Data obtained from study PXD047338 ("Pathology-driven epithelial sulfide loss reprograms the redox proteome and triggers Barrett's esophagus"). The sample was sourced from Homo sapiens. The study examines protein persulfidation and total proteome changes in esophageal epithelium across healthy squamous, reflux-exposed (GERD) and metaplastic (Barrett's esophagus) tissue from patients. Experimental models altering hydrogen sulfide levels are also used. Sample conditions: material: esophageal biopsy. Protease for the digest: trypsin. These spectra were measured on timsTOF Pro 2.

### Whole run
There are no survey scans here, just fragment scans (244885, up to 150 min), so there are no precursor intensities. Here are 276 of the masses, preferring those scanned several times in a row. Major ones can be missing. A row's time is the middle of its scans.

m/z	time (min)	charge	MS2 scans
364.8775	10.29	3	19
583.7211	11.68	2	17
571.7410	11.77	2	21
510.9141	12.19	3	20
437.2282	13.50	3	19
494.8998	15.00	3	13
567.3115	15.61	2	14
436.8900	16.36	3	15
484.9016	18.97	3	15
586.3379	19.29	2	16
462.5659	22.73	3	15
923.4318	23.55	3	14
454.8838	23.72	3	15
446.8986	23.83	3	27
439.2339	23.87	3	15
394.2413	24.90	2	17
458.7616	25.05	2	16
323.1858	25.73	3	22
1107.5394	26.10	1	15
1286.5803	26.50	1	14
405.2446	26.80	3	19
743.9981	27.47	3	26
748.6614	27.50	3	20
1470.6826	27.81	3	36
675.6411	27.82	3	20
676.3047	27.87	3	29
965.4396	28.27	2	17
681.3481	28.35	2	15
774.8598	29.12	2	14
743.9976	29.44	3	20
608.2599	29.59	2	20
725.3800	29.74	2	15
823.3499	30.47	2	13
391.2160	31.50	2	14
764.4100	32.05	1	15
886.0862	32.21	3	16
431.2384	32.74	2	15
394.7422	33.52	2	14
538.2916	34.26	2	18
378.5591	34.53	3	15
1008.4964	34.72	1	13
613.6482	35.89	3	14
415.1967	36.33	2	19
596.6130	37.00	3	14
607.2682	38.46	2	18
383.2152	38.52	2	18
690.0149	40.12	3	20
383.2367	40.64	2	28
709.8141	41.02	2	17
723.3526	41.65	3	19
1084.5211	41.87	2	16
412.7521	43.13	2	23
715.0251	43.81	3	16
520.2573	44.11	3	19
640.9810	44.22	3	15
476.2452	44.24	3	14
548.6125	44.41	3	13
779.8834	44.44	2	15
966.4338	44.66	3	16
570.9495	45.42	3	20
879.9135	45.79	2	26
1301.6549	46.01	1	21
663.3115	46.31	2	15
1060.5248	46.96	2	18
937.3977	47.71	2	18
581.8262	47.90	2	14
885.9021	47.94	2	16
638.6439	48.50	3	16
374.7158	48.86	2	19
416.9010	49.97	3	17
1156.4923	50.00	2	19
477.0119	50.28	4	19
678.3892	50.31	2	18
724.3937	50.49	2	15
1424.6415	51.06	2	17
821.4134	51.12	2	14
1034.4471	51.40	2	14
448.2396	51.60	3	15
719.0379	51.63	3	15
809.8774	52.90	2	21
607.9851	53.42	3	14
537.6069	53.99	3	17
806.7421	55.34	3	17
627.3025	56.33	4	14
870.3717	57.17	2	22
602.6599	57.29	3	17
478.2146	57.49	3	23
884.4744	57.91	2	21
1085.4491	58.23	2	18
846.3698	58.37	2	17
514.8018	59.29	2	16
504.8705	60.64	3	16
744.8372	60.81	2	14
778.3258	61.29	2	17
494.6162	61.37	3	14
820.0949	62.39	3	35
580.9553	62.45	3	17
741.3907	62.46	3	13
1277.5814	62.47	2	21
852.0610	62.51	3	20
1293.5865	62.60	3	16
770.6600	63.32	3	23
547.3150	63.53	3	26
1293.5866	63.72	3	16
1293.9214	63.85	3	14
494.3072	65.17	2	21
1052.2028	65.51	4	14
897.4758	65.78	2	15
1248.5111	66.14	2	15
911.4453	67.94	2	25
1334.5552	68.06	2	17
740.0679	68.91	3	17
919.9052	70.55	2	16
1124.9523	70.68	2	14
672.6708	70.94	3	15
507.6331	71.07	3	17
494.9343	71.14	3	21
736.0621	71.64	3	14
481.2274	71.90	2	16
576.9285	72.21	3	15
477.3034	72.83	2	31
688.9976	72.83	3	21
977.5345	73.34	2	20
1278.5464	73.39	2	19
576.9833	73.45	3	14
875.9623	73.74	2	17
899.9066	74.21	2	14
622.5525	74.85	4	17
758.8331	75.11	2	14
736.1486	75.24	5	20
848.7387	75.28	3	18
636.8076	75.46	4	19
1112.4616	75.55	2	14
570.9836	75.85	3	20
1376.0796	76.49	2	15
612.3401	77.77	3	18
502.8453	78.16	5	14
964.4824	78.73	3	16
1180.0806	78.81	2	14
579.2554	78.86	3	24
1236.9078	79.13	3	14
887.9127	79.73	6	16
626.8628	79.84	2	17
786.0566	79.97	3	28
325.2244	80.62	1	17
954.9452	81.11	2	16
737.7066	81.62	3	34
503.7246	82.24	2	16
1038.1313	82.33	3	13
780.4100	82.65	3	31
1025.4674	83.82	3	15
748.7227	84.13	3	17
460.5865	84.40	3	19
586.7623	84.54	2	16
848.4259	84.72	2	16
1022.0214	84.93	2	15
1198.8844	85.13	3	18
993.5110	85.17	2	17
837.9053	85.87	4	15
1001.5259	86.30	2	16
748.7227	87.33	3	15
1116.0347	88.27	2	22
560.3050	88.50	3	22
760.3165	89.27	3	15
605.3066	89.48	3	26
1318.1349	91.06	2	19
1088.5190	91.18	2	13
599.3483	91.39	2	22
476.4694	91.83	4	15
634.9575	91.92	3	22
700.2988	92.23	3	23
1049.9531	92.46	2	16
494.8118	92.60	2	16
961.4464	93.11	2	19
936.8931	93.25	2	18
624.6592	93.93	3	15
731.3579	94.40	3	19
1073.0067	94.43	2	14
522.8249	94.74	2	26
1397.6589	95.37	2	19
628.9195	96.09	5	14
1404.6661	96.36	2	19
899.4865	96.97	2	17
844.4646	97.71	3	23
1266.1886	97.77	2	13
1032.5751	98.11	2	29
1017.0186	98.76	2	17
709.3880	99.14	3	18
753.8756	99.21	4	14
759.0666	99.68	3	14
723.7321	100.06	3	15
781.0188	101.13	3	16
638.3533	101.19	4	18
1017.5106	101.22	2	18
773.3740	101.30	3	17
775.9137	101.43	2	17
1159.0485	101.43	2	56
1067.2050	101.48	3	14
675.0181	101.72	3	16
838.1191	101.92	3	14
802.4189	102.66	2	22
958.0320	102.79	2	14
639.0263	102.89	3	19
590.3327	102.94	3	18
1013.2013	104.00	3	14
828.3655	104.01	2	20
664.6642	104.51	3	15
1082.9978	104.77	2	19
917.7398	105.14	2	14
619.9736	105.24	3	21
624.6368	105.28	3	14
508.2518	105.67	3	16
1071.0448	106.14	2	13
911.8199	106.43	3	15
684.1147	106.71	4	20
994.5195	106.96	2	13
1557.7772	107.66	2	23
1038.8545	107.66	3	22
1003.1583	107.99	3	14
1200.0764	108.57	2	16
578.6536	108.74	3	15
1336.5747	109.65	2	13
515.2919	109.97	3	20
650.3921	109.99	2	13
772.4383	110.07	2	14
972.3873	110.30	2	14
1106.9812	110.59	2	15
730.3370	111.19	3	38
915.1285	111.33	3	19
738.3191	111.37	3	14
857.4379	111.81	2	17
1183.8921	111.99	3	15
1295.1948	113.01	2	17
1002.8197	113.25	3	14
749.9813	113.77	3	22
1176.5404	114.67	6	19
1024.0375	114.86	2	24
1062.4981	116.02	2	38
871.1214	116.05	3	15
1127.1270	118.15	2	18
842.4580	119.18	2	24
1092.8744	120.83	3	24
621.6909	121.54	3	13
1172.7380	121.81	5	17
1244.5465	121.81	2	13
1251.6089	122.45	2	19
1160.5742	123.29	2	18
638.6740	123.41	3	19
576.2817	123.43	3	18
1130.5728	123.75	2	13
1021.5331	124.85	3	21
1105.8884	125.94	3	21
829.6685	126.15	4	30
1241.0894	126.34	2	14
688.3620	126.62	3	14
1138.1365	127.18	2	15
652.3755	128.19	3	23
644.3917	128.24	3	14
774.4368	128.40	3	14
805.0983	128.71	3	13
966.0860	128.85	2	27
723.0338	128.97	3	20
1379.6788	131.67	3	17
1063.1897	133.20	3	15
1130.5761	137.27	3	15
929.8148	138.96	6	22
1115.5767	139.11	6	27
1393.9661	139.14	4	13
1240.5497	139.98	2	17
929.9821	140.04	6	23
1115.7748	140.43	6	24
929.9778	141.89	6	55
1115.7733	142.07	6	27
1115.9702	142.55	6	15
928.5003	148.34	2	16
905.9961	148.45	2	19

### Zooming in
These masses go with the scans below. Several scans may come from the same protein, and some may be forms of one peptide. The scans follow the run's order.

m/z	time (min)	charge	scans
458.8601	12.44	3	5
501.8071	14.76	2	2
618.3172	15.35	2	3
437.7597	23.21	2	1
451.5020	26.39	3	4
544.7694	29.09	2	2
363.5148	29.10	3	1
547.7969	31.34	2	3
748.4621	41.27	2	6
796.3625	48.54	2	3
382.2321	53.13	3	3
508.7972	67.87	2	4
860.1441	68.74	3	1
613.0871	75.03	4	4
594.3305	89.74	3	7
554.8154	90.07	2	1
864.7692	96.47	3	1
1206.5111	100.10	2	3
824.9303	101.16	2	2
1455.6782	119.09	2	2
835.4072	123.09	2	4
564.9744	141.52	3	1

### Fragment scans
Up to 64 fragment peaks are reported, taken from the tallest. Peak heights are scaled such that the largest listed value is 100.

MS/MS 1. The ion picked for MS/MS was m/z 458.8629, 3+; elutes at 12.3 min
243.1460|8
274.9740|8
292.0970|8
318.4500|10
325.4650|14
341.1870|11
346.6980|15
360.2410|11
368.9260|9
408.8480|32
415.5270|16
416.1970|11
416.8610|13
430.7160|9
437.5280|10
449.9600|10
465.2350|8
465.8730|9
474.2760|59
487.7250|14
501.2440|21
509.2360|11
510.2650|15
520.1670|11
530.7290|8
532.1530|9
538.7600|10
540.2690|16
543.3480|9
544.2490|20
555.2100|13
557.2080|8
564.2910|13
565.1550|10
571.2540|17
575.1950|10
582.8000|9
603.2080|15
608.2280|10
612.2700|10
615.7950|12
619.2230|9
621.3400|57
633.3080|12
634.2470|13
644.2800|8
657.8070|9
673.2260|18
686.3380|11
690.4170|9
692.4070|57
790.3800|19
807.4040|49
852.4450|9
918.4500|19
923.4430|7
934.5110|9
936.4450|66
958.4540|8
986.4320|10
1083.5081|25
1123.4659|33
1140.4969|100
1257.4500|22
Matched peaks:
y10: 1140.4969
y8: 936.4450
y4: 474.2760
y5: 621.3400
y7: 807.4040
y10-NH3: 1123.4659
y9: 1083.5081
y7-NH3: 790.3800
y8-H2O: 918.4500
y6^2+: 346.6980
y3: 360.2410
prec-CH4SO^3+: 437.5280
y11^2+: 644.2800
b3: 292.0970
internal-NK: 243.1460
Best hit: SM(+15.99)GM(+15.99)EDAFNKGR - 99%

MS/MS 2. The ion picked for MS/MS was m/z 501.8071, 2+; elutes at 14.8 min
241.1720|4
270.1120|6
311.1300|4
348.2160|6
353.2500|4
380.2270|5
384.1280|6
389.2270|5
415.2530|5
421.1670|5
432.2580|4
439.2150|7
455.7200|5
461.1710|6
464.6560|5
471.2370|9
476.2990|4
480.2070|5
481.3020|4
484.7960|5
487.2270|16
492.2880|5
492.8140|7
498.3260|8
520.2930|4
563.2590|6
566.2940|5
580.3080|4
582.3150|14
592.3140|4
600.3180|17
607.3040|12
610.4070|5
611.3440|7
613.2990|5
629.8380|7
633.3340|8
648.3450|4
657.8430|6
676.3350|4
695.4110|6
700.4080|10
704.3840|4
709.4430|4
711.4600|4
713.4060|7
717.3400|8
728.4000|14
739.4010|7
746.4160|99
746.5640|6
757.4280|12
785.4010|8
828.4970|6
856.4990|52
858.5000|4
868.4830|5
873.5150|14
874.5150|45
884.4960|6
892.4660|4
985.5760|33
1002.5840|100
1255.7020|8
Matched peaks:
y6: 746.4160
b7: 856.4990
y7: 874.5150
internal-NSWV: 487.2270
y6-H2O: 728.4000
b6: 757.4280
y5: 633.3340
b3-NH3: 353.2500
y3: 432.2580
Best hit: KKINSWVK - 99%

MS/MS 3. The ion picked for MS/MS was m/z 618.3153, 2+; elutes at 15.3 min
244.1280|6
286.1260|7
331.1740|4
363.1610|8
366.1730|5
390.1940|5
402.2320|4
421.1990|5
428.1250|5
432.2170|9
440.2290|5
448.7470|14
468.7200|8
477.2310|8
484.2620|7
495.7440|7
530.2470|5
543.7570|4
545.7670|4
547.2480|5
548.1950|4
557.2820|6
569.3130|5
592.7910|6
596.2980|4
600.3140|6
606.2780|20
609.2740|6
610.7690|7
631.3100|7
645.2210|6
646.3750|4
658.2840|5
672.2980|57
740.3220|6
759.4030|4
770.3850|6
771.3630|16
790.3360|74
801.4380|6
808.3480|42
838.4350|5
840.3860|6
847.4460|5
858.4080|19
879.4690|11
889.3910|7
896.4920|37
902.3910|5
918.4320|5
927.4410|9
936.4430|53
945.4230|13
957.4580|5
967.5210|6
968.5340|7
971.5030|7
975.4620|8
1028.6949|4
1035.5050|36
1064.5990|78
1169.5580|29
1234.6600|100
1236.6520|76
Matched peaks:
y6-H2O: 790.3360
y7: 936.4430
y6: 808.3480
y8: 1035.5050
y5: 606.2780
y4: 477.2310
y7^2+: 468.7200
b8: 975.4620
y2-NH3: 244.1280
y7-H2O: 918.4320
b8-H2O: 957.4580
internal-KW(+15.99)ES: 547.2480
y3: 390.1940
internal-W(+15.99)ESE: 548.1950
b6: 759.4030
Best hit: SLVKW(+15.99)ESENK - 90%

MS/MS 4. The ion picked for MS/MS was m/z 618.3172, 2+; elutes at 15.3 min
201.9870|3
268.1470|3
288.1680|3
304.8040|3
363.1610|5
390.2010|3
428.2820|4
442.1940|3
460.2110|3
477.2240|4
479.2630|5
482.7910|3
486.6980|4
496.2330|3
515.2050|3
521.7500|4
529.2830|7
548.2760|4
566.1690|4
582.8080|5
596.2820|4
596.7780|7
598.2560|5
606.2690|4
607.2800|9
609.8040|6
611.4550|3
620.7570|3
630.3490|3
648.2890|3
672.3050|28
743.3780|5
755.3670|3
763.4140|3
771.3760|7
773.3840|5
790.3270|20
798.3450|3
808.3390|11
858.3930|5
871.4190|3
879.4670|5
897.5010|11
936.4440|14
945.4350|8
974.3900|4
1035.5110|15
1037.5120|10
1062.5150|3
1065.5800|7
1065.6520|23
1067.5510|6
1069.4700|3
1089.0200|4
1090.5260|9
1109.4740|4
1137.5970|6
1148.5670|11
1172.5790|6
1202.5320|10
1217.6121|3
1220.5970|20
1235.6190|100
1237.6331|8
Same precursor as scan 3 and at about the same time. Shared peaks include that scan's y3, y4, y5, y6, y7 and y8.
Matched peaks:
prec: 1235.6190
y6-H2O: 790.3270
y8: 1035.5110
y7: 936.4440
y9: 1148.5670
y6: 808.3390
prec-NH3^2+: 609.8040
y4: 477.2240
y5: 606.2690
b4: 428.2820
y4-NH3: 460.2110
b5: 630.3490
y3: 390.2010
Best hit: SLVKW(+15.99)ESENK - 90%

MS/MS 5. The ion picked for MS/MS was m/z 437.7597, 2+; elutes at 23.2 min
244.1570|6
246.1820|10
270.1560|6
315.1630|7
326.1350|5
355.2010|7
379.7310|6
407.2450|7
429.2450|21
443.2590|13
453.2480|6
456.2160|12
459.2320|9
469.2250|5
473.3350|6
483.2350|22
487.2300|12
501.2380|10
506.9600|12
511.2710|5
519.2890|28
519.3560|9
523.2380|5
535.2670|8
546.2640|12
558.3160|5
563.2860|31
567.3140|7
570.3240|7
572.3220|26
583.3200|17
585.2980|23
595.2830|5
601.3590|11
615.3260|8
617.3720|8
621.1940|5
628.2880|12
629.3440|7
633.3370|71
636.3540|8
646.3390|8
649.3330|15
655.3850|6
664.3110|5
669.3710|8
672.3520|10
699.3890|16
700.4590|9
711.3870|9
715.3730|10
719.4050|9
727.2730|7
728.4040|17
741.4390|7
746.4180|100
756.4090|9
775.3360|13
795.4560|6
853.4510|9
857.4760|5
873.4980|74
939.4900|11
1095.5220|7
Relative to scan 2, this peptide measures about 128.09 Da lighter. Shared peaks include that scan's y5 and y6. Shifted by that mass: scan 2's b6 to 629.3440 (b5 here), b7 to 728.4040 (b6 here).
Matched peaks:
y6: 746.4180
y5: 633.3370
y4: 519.2890
prec-NH3^2+: 429.2450
b6: 728.4040
b4: 443.2590
internal-NSWV: 487.2300
y2: 246.1820
b6-NH3: 711.3870
y5-H2O: 615.3260
b5: 629.3440
internal-INS: 315.1630
Best hit: KINSWVK - 99%

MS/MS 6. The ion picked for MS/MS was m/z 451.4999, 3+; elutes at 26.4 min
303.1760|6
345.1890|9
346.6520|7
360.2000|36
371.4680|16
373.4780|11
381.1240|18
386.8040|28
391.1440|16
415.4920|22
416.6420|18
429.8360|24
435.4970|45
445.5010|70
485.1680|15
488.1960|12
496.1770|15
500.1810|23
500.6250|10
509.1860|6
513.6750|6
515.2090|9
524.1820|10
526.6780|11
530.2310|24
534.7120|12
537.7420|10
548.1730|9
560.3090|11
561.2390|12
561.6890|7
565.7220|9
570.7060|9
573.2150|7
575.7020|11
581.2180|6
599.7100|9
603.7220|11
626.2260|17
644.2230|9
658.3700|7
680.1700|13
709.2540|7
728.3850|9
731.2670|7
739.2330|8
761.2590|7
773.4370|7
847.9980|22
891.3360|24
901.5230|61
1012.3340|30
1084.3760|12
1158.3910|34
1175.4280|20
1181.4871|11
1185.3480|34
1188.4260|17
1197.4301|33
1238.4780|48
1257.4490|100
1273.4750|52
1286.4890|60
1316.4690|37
Matched peaks: -
Best hit: no reliable match

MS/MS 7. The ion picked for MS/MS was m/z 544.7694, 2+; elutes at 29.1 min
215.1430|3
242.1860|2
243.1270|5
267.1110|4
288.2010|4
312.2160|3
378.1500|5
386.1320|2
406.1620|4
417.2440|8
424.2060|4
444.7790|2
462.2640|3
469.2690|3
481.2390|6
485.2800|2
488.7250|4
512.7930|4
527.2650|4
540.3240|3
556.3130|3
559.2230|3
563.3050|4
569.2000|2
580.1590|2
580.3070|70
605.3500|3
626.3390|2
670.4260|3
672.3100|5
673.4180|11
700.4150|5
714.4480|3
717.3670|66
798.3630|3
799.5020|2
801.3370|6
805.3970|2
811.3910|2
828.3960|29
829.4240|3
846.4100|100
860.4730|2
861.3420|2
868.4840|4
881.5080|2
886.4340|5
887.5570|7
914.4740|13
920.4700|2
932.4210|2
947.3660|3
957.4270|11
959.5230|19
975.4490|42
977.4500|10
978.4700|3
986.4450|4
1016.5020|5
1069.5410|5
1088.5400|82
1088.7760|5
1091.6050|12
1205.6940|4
Matched peaks:
y6: 846.4100
prec: 1088.5400
y4: 580.3070
y5: 717.3670
y7: 975.4490
y6-H2O: 828.3960
y7-H2O: 957.4270
y3: 417.2440
b6: 801.3370
y2: 288.2010
Best hit: LEEHYELR - 99%

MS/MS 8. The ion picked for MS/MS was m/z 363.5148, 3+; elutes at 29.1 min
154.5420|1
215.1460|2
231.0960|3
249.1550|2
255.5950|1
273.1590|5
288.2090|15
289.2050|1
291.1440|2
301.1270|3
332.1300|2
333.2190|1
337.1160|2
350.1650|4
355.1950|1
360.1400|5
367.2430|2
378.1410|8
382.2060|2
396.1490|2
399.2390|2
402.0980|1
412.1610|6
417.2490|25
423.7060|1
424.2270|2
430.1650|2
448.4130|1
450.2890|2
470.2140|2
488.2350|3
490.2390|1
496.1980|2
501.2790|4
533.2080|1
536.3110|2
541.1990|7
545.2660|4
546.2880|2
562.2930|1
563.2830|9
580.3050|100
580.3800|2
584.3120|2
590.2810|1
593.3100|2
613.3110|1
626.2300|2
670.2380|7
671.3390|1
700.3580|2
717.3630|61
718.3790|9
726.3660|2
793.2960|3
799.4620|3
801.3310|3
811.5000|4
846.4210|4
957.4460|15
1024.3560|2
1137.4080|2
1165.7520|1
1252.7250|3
Same neutral mass as scan 7, in a different charge state and at about the same time. Recurring here: that scan's b6, y3, y4, y5 and y6.
Matched peaks:
y4: 580.3050
y5: 717.3630
y3: 417.2490
y7-H2O: 957.4460
y4-NH3: 563.2830
internal-EEH-H2O: 378.1410
y6: 846.4210
internal-HY: 301.1270
b6: 801.3310
y7^2+: 488.2350
y3-H2O: 399.2390
internal-EEH: 396.1490
y4-H2O: 562.2930
y6^2+: 423.7060
Best hit: LEEHYELR - 99%

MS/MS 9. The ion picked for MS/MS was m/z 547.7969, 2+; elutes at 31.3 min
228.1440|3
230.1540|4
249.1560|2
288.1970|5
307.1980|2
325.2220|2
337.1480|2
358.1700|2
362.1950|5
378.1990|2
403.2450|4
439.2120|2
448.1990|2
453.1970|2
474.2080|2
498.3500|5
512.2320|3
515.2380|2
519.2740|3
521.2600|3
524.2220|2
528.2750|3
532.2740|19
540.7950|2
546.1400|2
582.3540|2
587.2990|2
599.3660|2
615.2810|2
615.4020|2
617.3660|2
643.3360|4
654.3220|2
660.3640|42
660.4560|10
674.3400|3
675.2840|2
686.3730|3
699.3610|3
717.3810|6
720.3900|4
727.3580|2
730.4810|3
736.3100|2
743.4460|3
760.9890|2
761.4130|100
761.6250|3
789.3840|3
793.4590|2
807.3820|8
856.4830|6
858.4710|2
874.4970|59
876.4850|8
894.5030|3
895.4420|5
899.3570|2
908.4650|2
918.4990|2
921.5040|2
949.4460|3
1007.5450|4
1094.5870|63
Matched peaks:
y6: 761.4130
prec: 1094.5870
y7: 874.4970
y5: 660.3640
y4: 532.2740
b7: 807.3820
y7-H2O: 856.4830
y5-NH3: 643.3360
b6-H2O: 674.3400
b7-H2O: 789.3840
y4-NH3: 515.2380
internal-YLT: 378.1990
Best hit: GYLTKEDLR - 99%

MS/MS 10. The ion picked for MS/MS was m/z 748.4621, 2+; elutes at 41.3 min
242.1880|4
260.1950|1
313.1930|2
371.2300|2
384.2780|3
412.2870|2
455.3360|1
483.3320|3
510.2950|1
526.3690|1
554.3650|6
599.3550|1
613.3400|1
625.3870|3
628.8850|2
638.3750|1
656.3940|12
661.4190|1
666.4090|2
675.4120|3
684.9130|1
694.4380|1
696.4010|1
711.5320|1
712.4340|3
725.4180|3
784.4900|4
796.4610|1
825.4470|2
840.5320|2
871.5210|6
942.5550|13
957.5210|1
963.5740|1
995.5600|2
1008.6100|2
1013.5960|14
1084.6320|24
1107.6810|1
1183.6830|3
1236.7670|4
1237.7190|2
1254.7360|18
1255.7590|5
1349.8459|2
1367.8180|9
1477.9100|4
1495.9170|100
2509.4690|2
Matched peaks:
prec: 1495.9170
y11: 1084.6320
y13: 1254.7360
y10: 1013.5960
y9: 942.5550
y6: 656.3940
y14: 1367.8180
b6: 554.3650
y8: 871.5210
y7: 784.4900
b2: 242.1880
y12: 1183.6830
b5: 483.3320
b14^2+: 675.4120
b8: 712.4340
y3-H2O: 371.2300
b11: 1008.6100
y13-NH3: 1237.7190
b9: 840.5320
b4: 412.2870
b14-H2O^2+: 666.4090
b12: 1107.6810
y6-H2O: 638.3750
a6: 526.3690
y2: 260.1950
Best hit: KIAVAAASKPAVEIK - 99%

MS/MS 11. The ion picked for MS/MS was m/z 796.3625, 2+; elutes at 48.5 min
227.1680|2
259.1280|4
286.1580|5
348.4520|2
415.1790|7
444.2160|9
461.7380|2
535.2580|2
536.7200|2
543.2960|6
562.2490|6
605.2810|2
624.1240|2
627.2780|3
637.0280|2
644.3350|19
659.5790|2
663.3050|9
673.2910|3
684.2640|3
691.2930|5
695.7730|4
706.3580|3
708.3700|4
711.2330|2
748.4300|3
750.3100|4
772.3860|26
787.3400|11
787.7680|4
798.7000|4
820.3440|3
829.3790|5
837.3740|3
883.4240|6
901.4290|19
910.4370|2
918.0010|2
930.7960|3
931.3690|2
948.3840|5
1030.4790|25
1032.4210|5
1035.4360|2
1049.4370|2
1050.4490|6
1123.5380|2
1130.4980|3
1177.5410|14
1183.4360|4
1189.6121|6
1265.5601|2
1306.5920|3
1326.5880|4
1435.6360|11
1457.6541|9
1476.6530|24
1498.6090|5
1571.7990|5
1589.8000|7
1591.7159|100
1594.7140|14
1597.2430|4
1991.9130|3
Matched peaks:
prec: 1591.7159
y7: 772.3860
y9: 1030.4790
b13: 1476.6530
y8: 901.4290
y6: 644.3350
y10: 1177.5410
y12: 1435.6360
y4: 444.2160
b4: 415.1790
y8-H2O: 883.4240
b5: 562.2490
y5: 543.2960
b9-NH3: 1032.4210
b6: 691.2930
b8: 948.3840
y11: 1306.5920
b6-H2O: 673.2910
b7: 820.3440
b10-H2O: 1130.4980
b8-NH3: 931.3690
b9: 1049.4370
Best hit: VGEEFEEQTVDGRP - 99%

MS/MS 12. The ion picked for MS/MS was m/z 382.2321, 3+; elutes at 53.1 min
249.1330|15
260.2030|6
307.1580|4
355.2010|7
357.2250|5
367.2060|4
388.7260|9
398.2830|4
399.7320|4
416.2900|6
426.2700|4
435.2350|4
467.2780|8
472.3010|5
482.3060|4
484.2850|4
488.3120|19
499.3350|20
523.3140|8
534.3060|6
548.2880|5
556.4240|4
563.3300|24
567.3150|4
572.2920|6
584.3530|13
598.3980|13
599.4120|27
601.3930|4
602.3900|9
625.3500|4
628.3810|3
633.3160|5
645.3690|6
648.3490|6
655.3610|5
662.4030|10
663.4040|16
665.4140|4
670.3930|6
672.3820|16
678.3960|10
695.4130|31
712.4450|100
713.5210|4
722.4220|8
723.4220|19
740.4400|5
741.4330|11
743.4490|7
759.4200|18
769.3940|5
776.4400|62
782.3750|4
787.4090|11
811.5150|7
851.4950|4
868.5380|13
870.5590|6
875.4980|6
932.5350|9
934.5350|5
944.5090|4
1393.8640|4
Matched peaks:
y6-CH4SO: 712.4450
y6: 776.4400
y4: 563.3300
y4-CH4SO: 499.3350
y6-NH3: 759.4200
y5-CH4SO: 598.3980
y8-CH4SO: 868.5380
y5: 662.4030
y8: 932.5350
y6^2+: 388.7260
y9^2+: 523.3140
y7-CH4SO: 811.5150
y3: 416.2900
y7: 875.4980
y5-NH3: 645.3690
y3-H2O: 398.2830
Best hit: VLGVNVM(+15.99)LRK - 99%

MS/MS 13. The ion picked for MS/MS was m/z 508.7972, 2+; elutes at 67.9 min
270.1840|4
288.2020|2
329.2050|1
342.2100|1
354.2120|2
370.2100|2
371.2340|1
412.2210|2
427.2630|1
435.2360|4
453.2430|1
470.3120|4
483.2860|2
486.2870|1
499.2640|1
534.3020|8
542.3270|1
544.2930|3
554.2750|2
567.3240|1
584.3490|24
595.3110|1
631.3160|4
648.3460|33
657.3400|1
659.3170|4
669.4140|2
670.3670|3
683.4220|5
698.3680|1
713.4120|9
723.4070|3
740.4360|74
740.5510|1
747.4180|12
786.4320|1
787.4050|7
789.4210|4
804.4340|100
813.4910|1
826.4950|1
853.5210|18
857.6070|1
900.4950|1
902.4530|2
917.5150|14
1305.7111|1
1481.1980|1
Against scan 12, the neutral mass is about 128.09 Da lighter. Moved by the same mass: that scan's y3 to 288.2020 (y2 here), y4 to 435.2360 (y3 here), y5 to 534.3020 (y4 here), y6 to 648.3460 (y5 here), y7 to 747.4180 (y6 here).
Matched peaks:
y7: 804.4340
y7-CH4SO: 740.4360
y5: 648.3460
y5-CH4SO: 584.3490
y8-CH4SO: 853.5210
y8: 917.5150
y6: 747.4180
y4: 534.3020
y7-NH3: 787.4050
y3: 435.2360
b3: 270.1840
y5-NH3: 631.3160
b5: 483.2860
y2: 288.2020
y8-NH3: 900.4950
Best hit: VLGVNVM(+15.99)LR - 99%

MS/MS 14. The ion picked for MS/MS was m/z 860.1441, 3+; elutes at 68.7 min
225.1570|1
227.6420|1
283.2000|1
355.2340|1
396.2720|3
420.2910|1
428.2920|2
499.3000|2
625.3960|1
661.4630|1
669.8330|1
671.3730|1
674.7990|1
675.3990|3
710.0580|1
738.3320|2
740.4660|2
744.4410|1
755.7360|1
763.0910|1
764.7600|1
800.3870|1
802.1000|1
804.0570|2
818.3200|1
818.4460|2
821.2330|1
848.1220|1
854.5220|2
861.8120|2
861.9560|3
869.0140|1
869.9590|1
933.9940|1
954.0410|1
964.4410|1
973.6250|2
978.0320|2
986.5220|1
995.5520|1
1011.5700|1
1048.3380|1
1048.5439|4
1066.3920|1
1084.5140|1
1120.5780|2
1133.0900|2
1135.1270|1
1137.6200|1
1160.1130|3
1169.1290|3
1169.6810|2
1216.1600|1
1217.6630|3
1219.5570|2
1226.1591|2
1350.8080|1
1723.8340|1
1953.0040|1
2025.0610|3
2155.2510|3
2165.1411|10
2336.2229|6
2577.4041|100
Matched peaks:
y19^2+: 1048.5439
y18: 2025.0610
b14^2+: 675.3990
b22^2+: 1160.1130
y22^2+: 1169.1290
b2-NH3: 225.1570
b7: 625.3960
y5: 671.3730
y15^2+: 869.9590
y16^2+: 933.9940
Best hit: KIAVAAASKPAVEIKQ(+0.98)EGDTFYIK - 45%

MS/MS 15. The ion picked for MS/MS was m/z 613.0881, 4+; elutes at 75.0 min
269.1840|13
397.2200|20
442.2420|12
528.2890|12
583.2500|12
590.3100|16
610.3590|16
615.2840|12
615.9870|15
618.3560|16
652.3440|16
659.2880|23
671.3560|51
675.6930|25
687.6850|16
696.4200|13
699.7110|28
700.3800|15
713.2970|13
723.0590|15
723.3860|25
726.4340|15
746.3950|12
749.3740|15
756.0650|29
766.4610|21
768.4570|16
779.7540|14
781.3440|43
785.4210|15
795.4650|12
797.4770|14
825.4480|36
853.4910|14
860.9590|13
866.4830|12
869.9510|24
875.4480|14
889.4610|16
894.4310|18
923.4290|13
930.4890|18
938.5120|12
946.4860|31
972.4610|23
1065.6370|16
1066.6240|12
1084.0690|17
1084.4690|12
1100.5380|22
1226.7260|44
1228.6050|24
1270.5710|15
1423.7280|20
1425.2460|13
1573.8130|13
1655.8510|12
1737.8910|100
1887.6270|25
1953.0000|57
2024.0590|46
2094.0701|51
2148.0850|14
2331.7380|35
Matched peaks:
y15: 1737.8910
y17: 1953.0000
y11^2+: 671.3560
y18: 2024.0590
y10: 1228.6050
y8: 972.4610
y9: 1100.5380
y13^2+: 785.4210
y20-H2O: 2148.0850
y15-NH3^2+: 860.9590
Best hit: IAVAAASKPAVEIKQEGDTFYIK - 90%

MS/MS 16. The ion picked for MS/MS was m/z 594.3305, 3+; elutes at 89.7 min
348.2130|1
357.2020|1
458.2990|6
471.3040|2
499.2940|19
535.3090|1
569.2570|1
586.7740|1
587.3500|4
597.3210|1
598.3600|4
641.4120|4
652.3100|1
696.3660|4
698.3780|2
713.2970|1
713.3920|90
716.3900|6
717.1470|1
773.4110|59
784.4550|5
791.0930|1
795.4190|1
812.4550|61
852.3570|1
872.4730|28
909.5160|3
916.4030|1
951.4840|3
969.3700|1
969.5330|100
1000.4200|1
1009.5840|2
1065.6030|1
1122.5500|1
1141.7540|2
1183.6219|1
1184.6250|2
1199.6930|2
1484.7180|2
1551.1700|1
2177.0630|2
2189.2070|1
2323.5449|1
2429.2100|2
Matched peaks:
y9: 969.5330
b7: 713.3920
b8: 812.4550
y7: 773.4110
y8: 872.4730
b5: 499.2940
y6: 716.3900
y4: 458.2990
y5: 587.3500
b6: 598.3600
b7-NH3: 696.3660
b9: 909.5160
y6-H2O: 698.3780
y11 iso1: 1184.6250
a5: 471.3040
b7^2+: 357.2020
y11: 1183.6219
b16-NH3^2+: 795.4190
b11: 1065.6030
Best hit: RTGAIVDVPVGEELLGR - 99%

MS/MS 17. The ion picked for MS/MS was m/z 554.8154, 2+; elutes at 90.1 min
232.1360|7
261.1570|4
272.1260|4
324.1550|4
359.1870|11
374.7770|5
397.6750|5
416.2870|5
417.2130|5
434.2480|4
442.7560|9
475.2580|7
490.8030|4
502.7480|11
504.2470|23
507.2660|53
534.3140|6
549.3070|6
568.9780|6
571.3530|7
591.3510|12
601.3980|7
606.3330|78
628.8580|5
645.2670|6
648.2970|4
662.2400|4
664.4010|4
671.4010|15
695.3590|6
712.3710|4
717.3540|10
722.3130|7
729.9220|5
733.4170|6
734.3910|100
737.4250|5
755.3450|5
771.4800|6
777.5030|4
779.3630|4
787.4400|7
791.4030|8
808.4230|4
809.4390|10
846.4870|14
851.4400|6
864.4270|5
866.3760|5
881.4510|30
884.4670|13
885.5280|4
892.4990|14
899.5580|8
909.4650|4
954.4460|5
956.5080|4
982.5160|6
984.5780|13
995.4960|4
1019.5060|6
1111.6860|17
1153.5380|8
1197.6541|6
Matched peaks: -
Best hit: no reliable match

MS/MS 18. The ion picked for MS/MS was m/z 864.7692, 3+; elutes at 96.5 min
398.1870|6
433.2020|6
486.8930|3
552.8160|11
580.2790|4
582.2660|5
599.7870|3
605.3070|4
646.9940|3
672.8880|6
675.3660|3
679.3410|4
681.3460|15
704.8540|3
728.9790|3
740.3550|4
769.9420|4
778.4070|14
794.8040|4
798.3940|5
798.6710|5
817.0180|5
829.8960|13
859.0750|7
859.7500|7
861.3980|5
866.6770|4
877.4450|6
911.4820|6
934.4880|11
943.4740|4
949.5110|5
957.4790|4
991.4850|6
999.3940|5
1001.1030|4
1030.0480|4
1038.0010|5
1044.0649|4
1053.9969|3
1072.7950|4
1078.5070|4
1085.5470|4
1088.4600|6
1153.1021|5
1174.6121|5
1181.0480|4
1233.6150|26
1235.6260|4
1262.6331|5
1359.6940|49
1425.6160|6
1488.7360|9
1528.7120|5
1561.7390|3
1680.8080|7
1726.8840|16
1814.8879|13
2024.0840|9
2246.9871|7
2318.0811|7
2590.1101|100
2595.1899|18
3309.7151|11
Matched peaks:
y13: 1359.6940
b12: 1233.6150
y7: 778.4070
b16^2+: 829.8960
b18: 1814.8879
y9: 934.4880
y14: 1488.7360
b10: 991.4850
b9: 877.4450
y4: 433.2020
y12: 1262.6331
y5: 580.2790
y6: 679.3410
b19^2+: 957.4790
Best hit: SSGLKGM(+15.99)SLNLEPDNVGVVVFGNDK - 90%

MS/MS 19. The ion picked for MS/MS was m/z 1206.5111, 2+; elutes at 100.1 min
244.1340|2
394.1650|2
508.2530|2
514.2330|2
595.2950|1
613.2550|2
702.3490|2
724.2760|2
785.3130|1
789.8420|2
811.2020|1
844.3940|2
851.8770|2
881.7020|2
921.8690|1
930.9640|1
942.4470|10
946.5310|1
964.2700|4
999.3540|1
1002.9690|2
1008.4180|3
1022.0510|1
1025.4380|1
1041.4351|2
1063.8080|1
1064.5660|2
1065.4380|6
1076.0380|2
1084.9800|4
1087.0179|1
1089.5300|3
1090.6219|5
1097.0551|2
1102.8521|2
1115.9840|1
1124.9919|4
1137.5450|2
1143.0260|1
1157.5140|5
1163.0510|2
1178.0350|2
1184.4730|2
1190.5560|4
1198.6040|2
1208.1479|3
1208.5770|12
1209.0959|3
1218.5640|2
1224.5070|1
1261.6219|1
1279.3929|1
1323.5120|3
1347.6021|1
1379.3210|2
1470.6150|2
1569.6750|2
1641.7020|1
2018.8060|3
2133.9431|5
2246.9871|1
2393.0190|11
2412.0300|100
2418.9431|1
Matched peaks:
prec: 2412.0300
b10: 942.4470
y10: 1065.4380
y12: 1323.5120
b11: 1089.5300
y9: 1008.4180
y3: 394.1650
y13: 1470.6150
b12: 1218.5640
b2: 244.1340
y14: 1569.6750
b22: 2246.9871
b13: 1347.6021
Best hit: DKPSGDTAAVFEEGGDVDDLLDM(+15.99) - 90%

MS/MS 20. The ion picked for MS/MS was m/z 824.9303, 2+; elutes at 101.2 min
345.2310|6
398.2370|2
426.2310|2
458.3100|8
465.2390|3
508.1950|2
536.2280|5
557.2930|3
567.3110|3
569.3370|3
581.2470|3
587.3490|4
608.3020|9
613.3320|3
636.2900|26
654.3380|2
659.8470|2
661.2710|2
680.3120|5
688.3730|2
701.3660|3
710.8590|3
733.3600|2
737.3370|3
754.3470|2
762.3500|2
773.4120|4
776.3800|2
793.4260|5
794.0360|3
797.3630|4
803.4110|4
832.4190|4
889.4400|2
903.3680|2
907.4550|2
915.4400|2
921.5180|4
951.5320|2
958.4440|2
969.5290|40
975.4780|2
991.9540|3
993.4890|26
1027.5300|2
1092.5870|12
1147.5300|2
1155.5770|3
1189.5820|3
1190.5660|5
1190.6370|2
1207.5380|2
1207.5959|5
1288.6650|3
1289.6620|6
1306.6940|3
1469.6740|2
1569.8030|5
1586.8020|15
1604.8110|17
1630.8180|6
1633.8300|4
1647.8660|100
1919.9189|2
Matched peaks:
y9: 969.5290
y4: 458.3100
y3: 345.2310
b7: 680.3120
y11: 1207.5959
y11-NH3: 1190.5660
y7: 773.4120
y5: 587.3490
b6: 581.2470
y5-H2O: 569.3370
y13-H2O^2+: 701.3660
y11-H2O: 1189.5820
y12-H2O: 1288.6650
b10-H2O: 915.4400
y9-H2O: 951.5320
Best hit: TGAIVDVPVGEELLGR with an aluminium ion in place of three protons (+23.958 Da) (unlocalised) - 40%

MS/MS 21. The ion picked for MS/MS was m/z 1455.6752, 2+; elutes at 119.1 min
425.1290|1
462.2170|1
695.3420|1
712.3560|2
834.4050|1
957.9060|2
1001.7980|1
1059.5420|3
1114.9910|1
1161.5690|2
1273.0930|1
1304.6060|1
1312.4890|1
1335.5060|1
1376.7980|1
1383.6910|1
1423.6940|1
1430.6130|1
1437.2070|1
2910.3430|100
Matched peaks:
prec: 2910.3430
b10: 1059.5420
b7: 712.3560
b7-NH3: 695.3420
Best hit: ASPTQNLFLSPWSISSTMAM(+31.99)VYM(+15.99)GSR - 10%; or ASPTQNLFLSPWSISSTM(+15.99)AMVYM(+31.99)GSR - 10%; or ASPTQNLFLSPW(+31.99)SISSTM(+15.99)AMVYMGSR - 5%; or ASPTQNLFLSPWSISSTM(+15.99)AM(+31.99)VYMGSR - 5%
Localization is not certain.

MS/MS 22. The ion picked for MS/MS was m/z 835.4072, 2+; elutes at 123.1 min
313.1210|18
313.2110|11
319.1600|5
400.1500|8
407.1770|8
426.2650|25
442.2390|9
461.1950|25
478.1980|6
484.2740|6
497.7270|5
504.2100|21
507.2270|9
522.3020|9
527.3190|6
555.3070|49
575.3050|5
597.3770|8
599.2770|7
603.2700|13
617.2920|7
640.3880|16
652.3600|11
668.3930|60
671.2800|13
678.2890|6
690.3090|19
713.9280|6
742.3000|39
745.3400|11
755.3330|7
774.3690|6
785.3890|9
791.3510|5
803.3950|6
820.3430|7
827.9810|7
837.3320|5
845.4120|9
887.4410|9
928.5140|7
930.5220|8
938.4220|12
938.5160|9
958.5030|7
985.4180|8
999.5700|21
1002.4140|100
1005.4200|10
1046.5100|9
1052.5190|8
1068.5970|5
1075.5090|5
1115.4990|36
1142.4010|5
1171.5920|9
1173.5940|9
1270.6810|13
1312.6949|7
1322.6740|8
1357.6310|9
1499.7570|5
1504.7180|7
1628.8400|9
Matched peaks:
y9: 1002.4140
b6: 668.3930
b5: 555.3070
y7: 742.3000
y10: 1115.4990
b4: 426.2650
b9: 999.5700
y2: 313.1210
b12: 1270.6810
internal-PYAGDV: 603.2700
y6: 671.2800
y9-CH4SO: 938.4220
y12: 1357.6310
b11: 1171.5920
y3: 400.1500
b14: 1504.7180
b8: 928.5140
a5: 527.3190
internal-QILE: 484.2740
Best hit: AQILELPYAGDVSM(+15.99)F - 99%

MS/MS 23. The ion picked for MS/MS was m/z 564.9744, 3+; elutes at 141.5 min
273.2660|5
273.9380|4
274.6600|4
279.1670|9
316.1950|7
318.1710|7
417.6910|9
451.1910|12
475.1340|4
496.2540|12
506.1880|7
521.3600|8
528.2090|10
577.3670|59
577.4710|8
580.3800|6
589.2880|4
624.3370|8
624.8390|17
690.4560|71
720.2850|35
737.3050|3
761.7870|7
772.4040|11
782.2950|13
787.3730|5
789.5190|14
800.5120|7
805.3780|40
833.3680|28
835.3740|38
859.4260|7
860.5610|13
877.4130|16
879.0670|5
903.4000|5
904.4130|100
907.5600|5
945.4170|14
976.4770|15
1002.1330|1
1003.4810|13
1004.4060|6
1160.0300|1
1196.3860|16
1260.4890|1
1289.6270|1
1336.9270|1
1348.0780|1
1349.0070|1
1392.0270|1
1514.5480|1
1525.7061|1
Matched peaks:
b9: 904.4130
y6: 690.4560
y5: 577.3670
a8: 805.3780
b7: 720.2850
b8: 833.3680
y12-H2O^2+: 624.8390
y7: 789.5190
y8: 860.5610
b10: 1003.4810
Best hit: AVQQPDGLAVLGIFLK + an aluminium ion in place of three protons (+23.958 Da) (site open) - 40%

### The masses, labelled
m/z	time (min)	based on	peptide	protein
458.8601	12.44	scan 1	SM(+15.99)GM(+15.99)EDAFNKGR	SERPINB2
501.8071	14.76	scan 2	KKINSWVK	SERPINB2
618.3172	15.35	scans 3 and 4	SLVKW(+15.99)ESENK	CRABP2
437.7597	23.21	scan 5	KINSWVK	SERPINB2
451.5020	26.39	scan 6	unassigned	-
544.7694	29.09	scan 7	LEEHYELR	SERPINB2
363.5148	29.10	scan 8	LEEHYELR	SERPINB2
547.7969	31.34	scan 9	GYLTKEDLR	S100A10
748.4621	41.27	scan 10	KIAVAAASKPAVEIK	CRABP2
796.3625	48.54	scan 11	VGEEFEEQTVDGRP	CRABP2
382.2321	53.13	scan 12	VLGVNVM(+15.99)LRK	CRABP2
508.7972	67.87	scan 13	VLGVNVM(+15.99)LR	CRABP2
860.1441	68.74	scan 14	KIAVAAASKPAVEIKQ(+0.98)EGDTFYIK (only a guess)	CRABP2, if the peptide is right
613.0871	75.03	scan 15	IAVAAASKPAVEIKQEGDTFYIK	CRABP2
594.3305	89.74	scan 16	RTGAIVDVPVGEELLGR	ATP5F1A
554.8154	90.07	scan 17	unassigned	-
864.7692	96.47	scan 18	SSGLKGM(+15.99)SLNLEPDNVGVVVFGNDK	ATP5F1A
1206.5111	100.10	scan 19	DKPSGDTAAVFEEGGDVDDLLDM(+15.99)	XRCC5
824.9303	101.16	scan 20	TGAIVDVPVGEELLGR with an aluminium ion in place of three protons (+23.958 Da); the site is not settled (only a guess)	ATP5F1A, if the peptide is right
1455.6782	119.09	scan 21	ASPTQNLFLSPWSISSTMAM(+31.99)VYM(+15.99)GSR (only a guess)	SERPINB2, if the peptide is right
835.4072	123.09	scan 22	AQILELPYAGDVSM(+15.99)F	SERPINB2
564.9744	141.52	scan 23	AVQQPDGLAVLGIFLK plus an aluminium ion in place of three protons (+23.958 Da), site not determined (only a guess)	CA2, if the peptide is right

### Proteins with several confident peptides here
- Scans 1, 2, 5, 7, 8 and 22: 5 peptides of Plasminogen activator inhibitor 2 (SERPINB2, P05120). These scans cover residues 167-174, 251-265, 314-321 and 326-337 of its 415 residues. Scan 21 may belong here too.
- Scans 3, 4, 10, 11, 12, 13 and 15: 6 peptides of Cellular retinoic acid-binding protein 2 (CRABP2, P29373). These scans cover residues 22-54, 68-81 and 84-93 of its 138 residues. Scan 14 may belong here too.
- Scans 16 and 18: 2 peptides of ATP synthase F(1) complex subunit alpha, mitochondrial (ATP5F1A, P25705). These scans cover residues 99-123 and 133-149 of its 553 residues. Scan 20 may belong here too.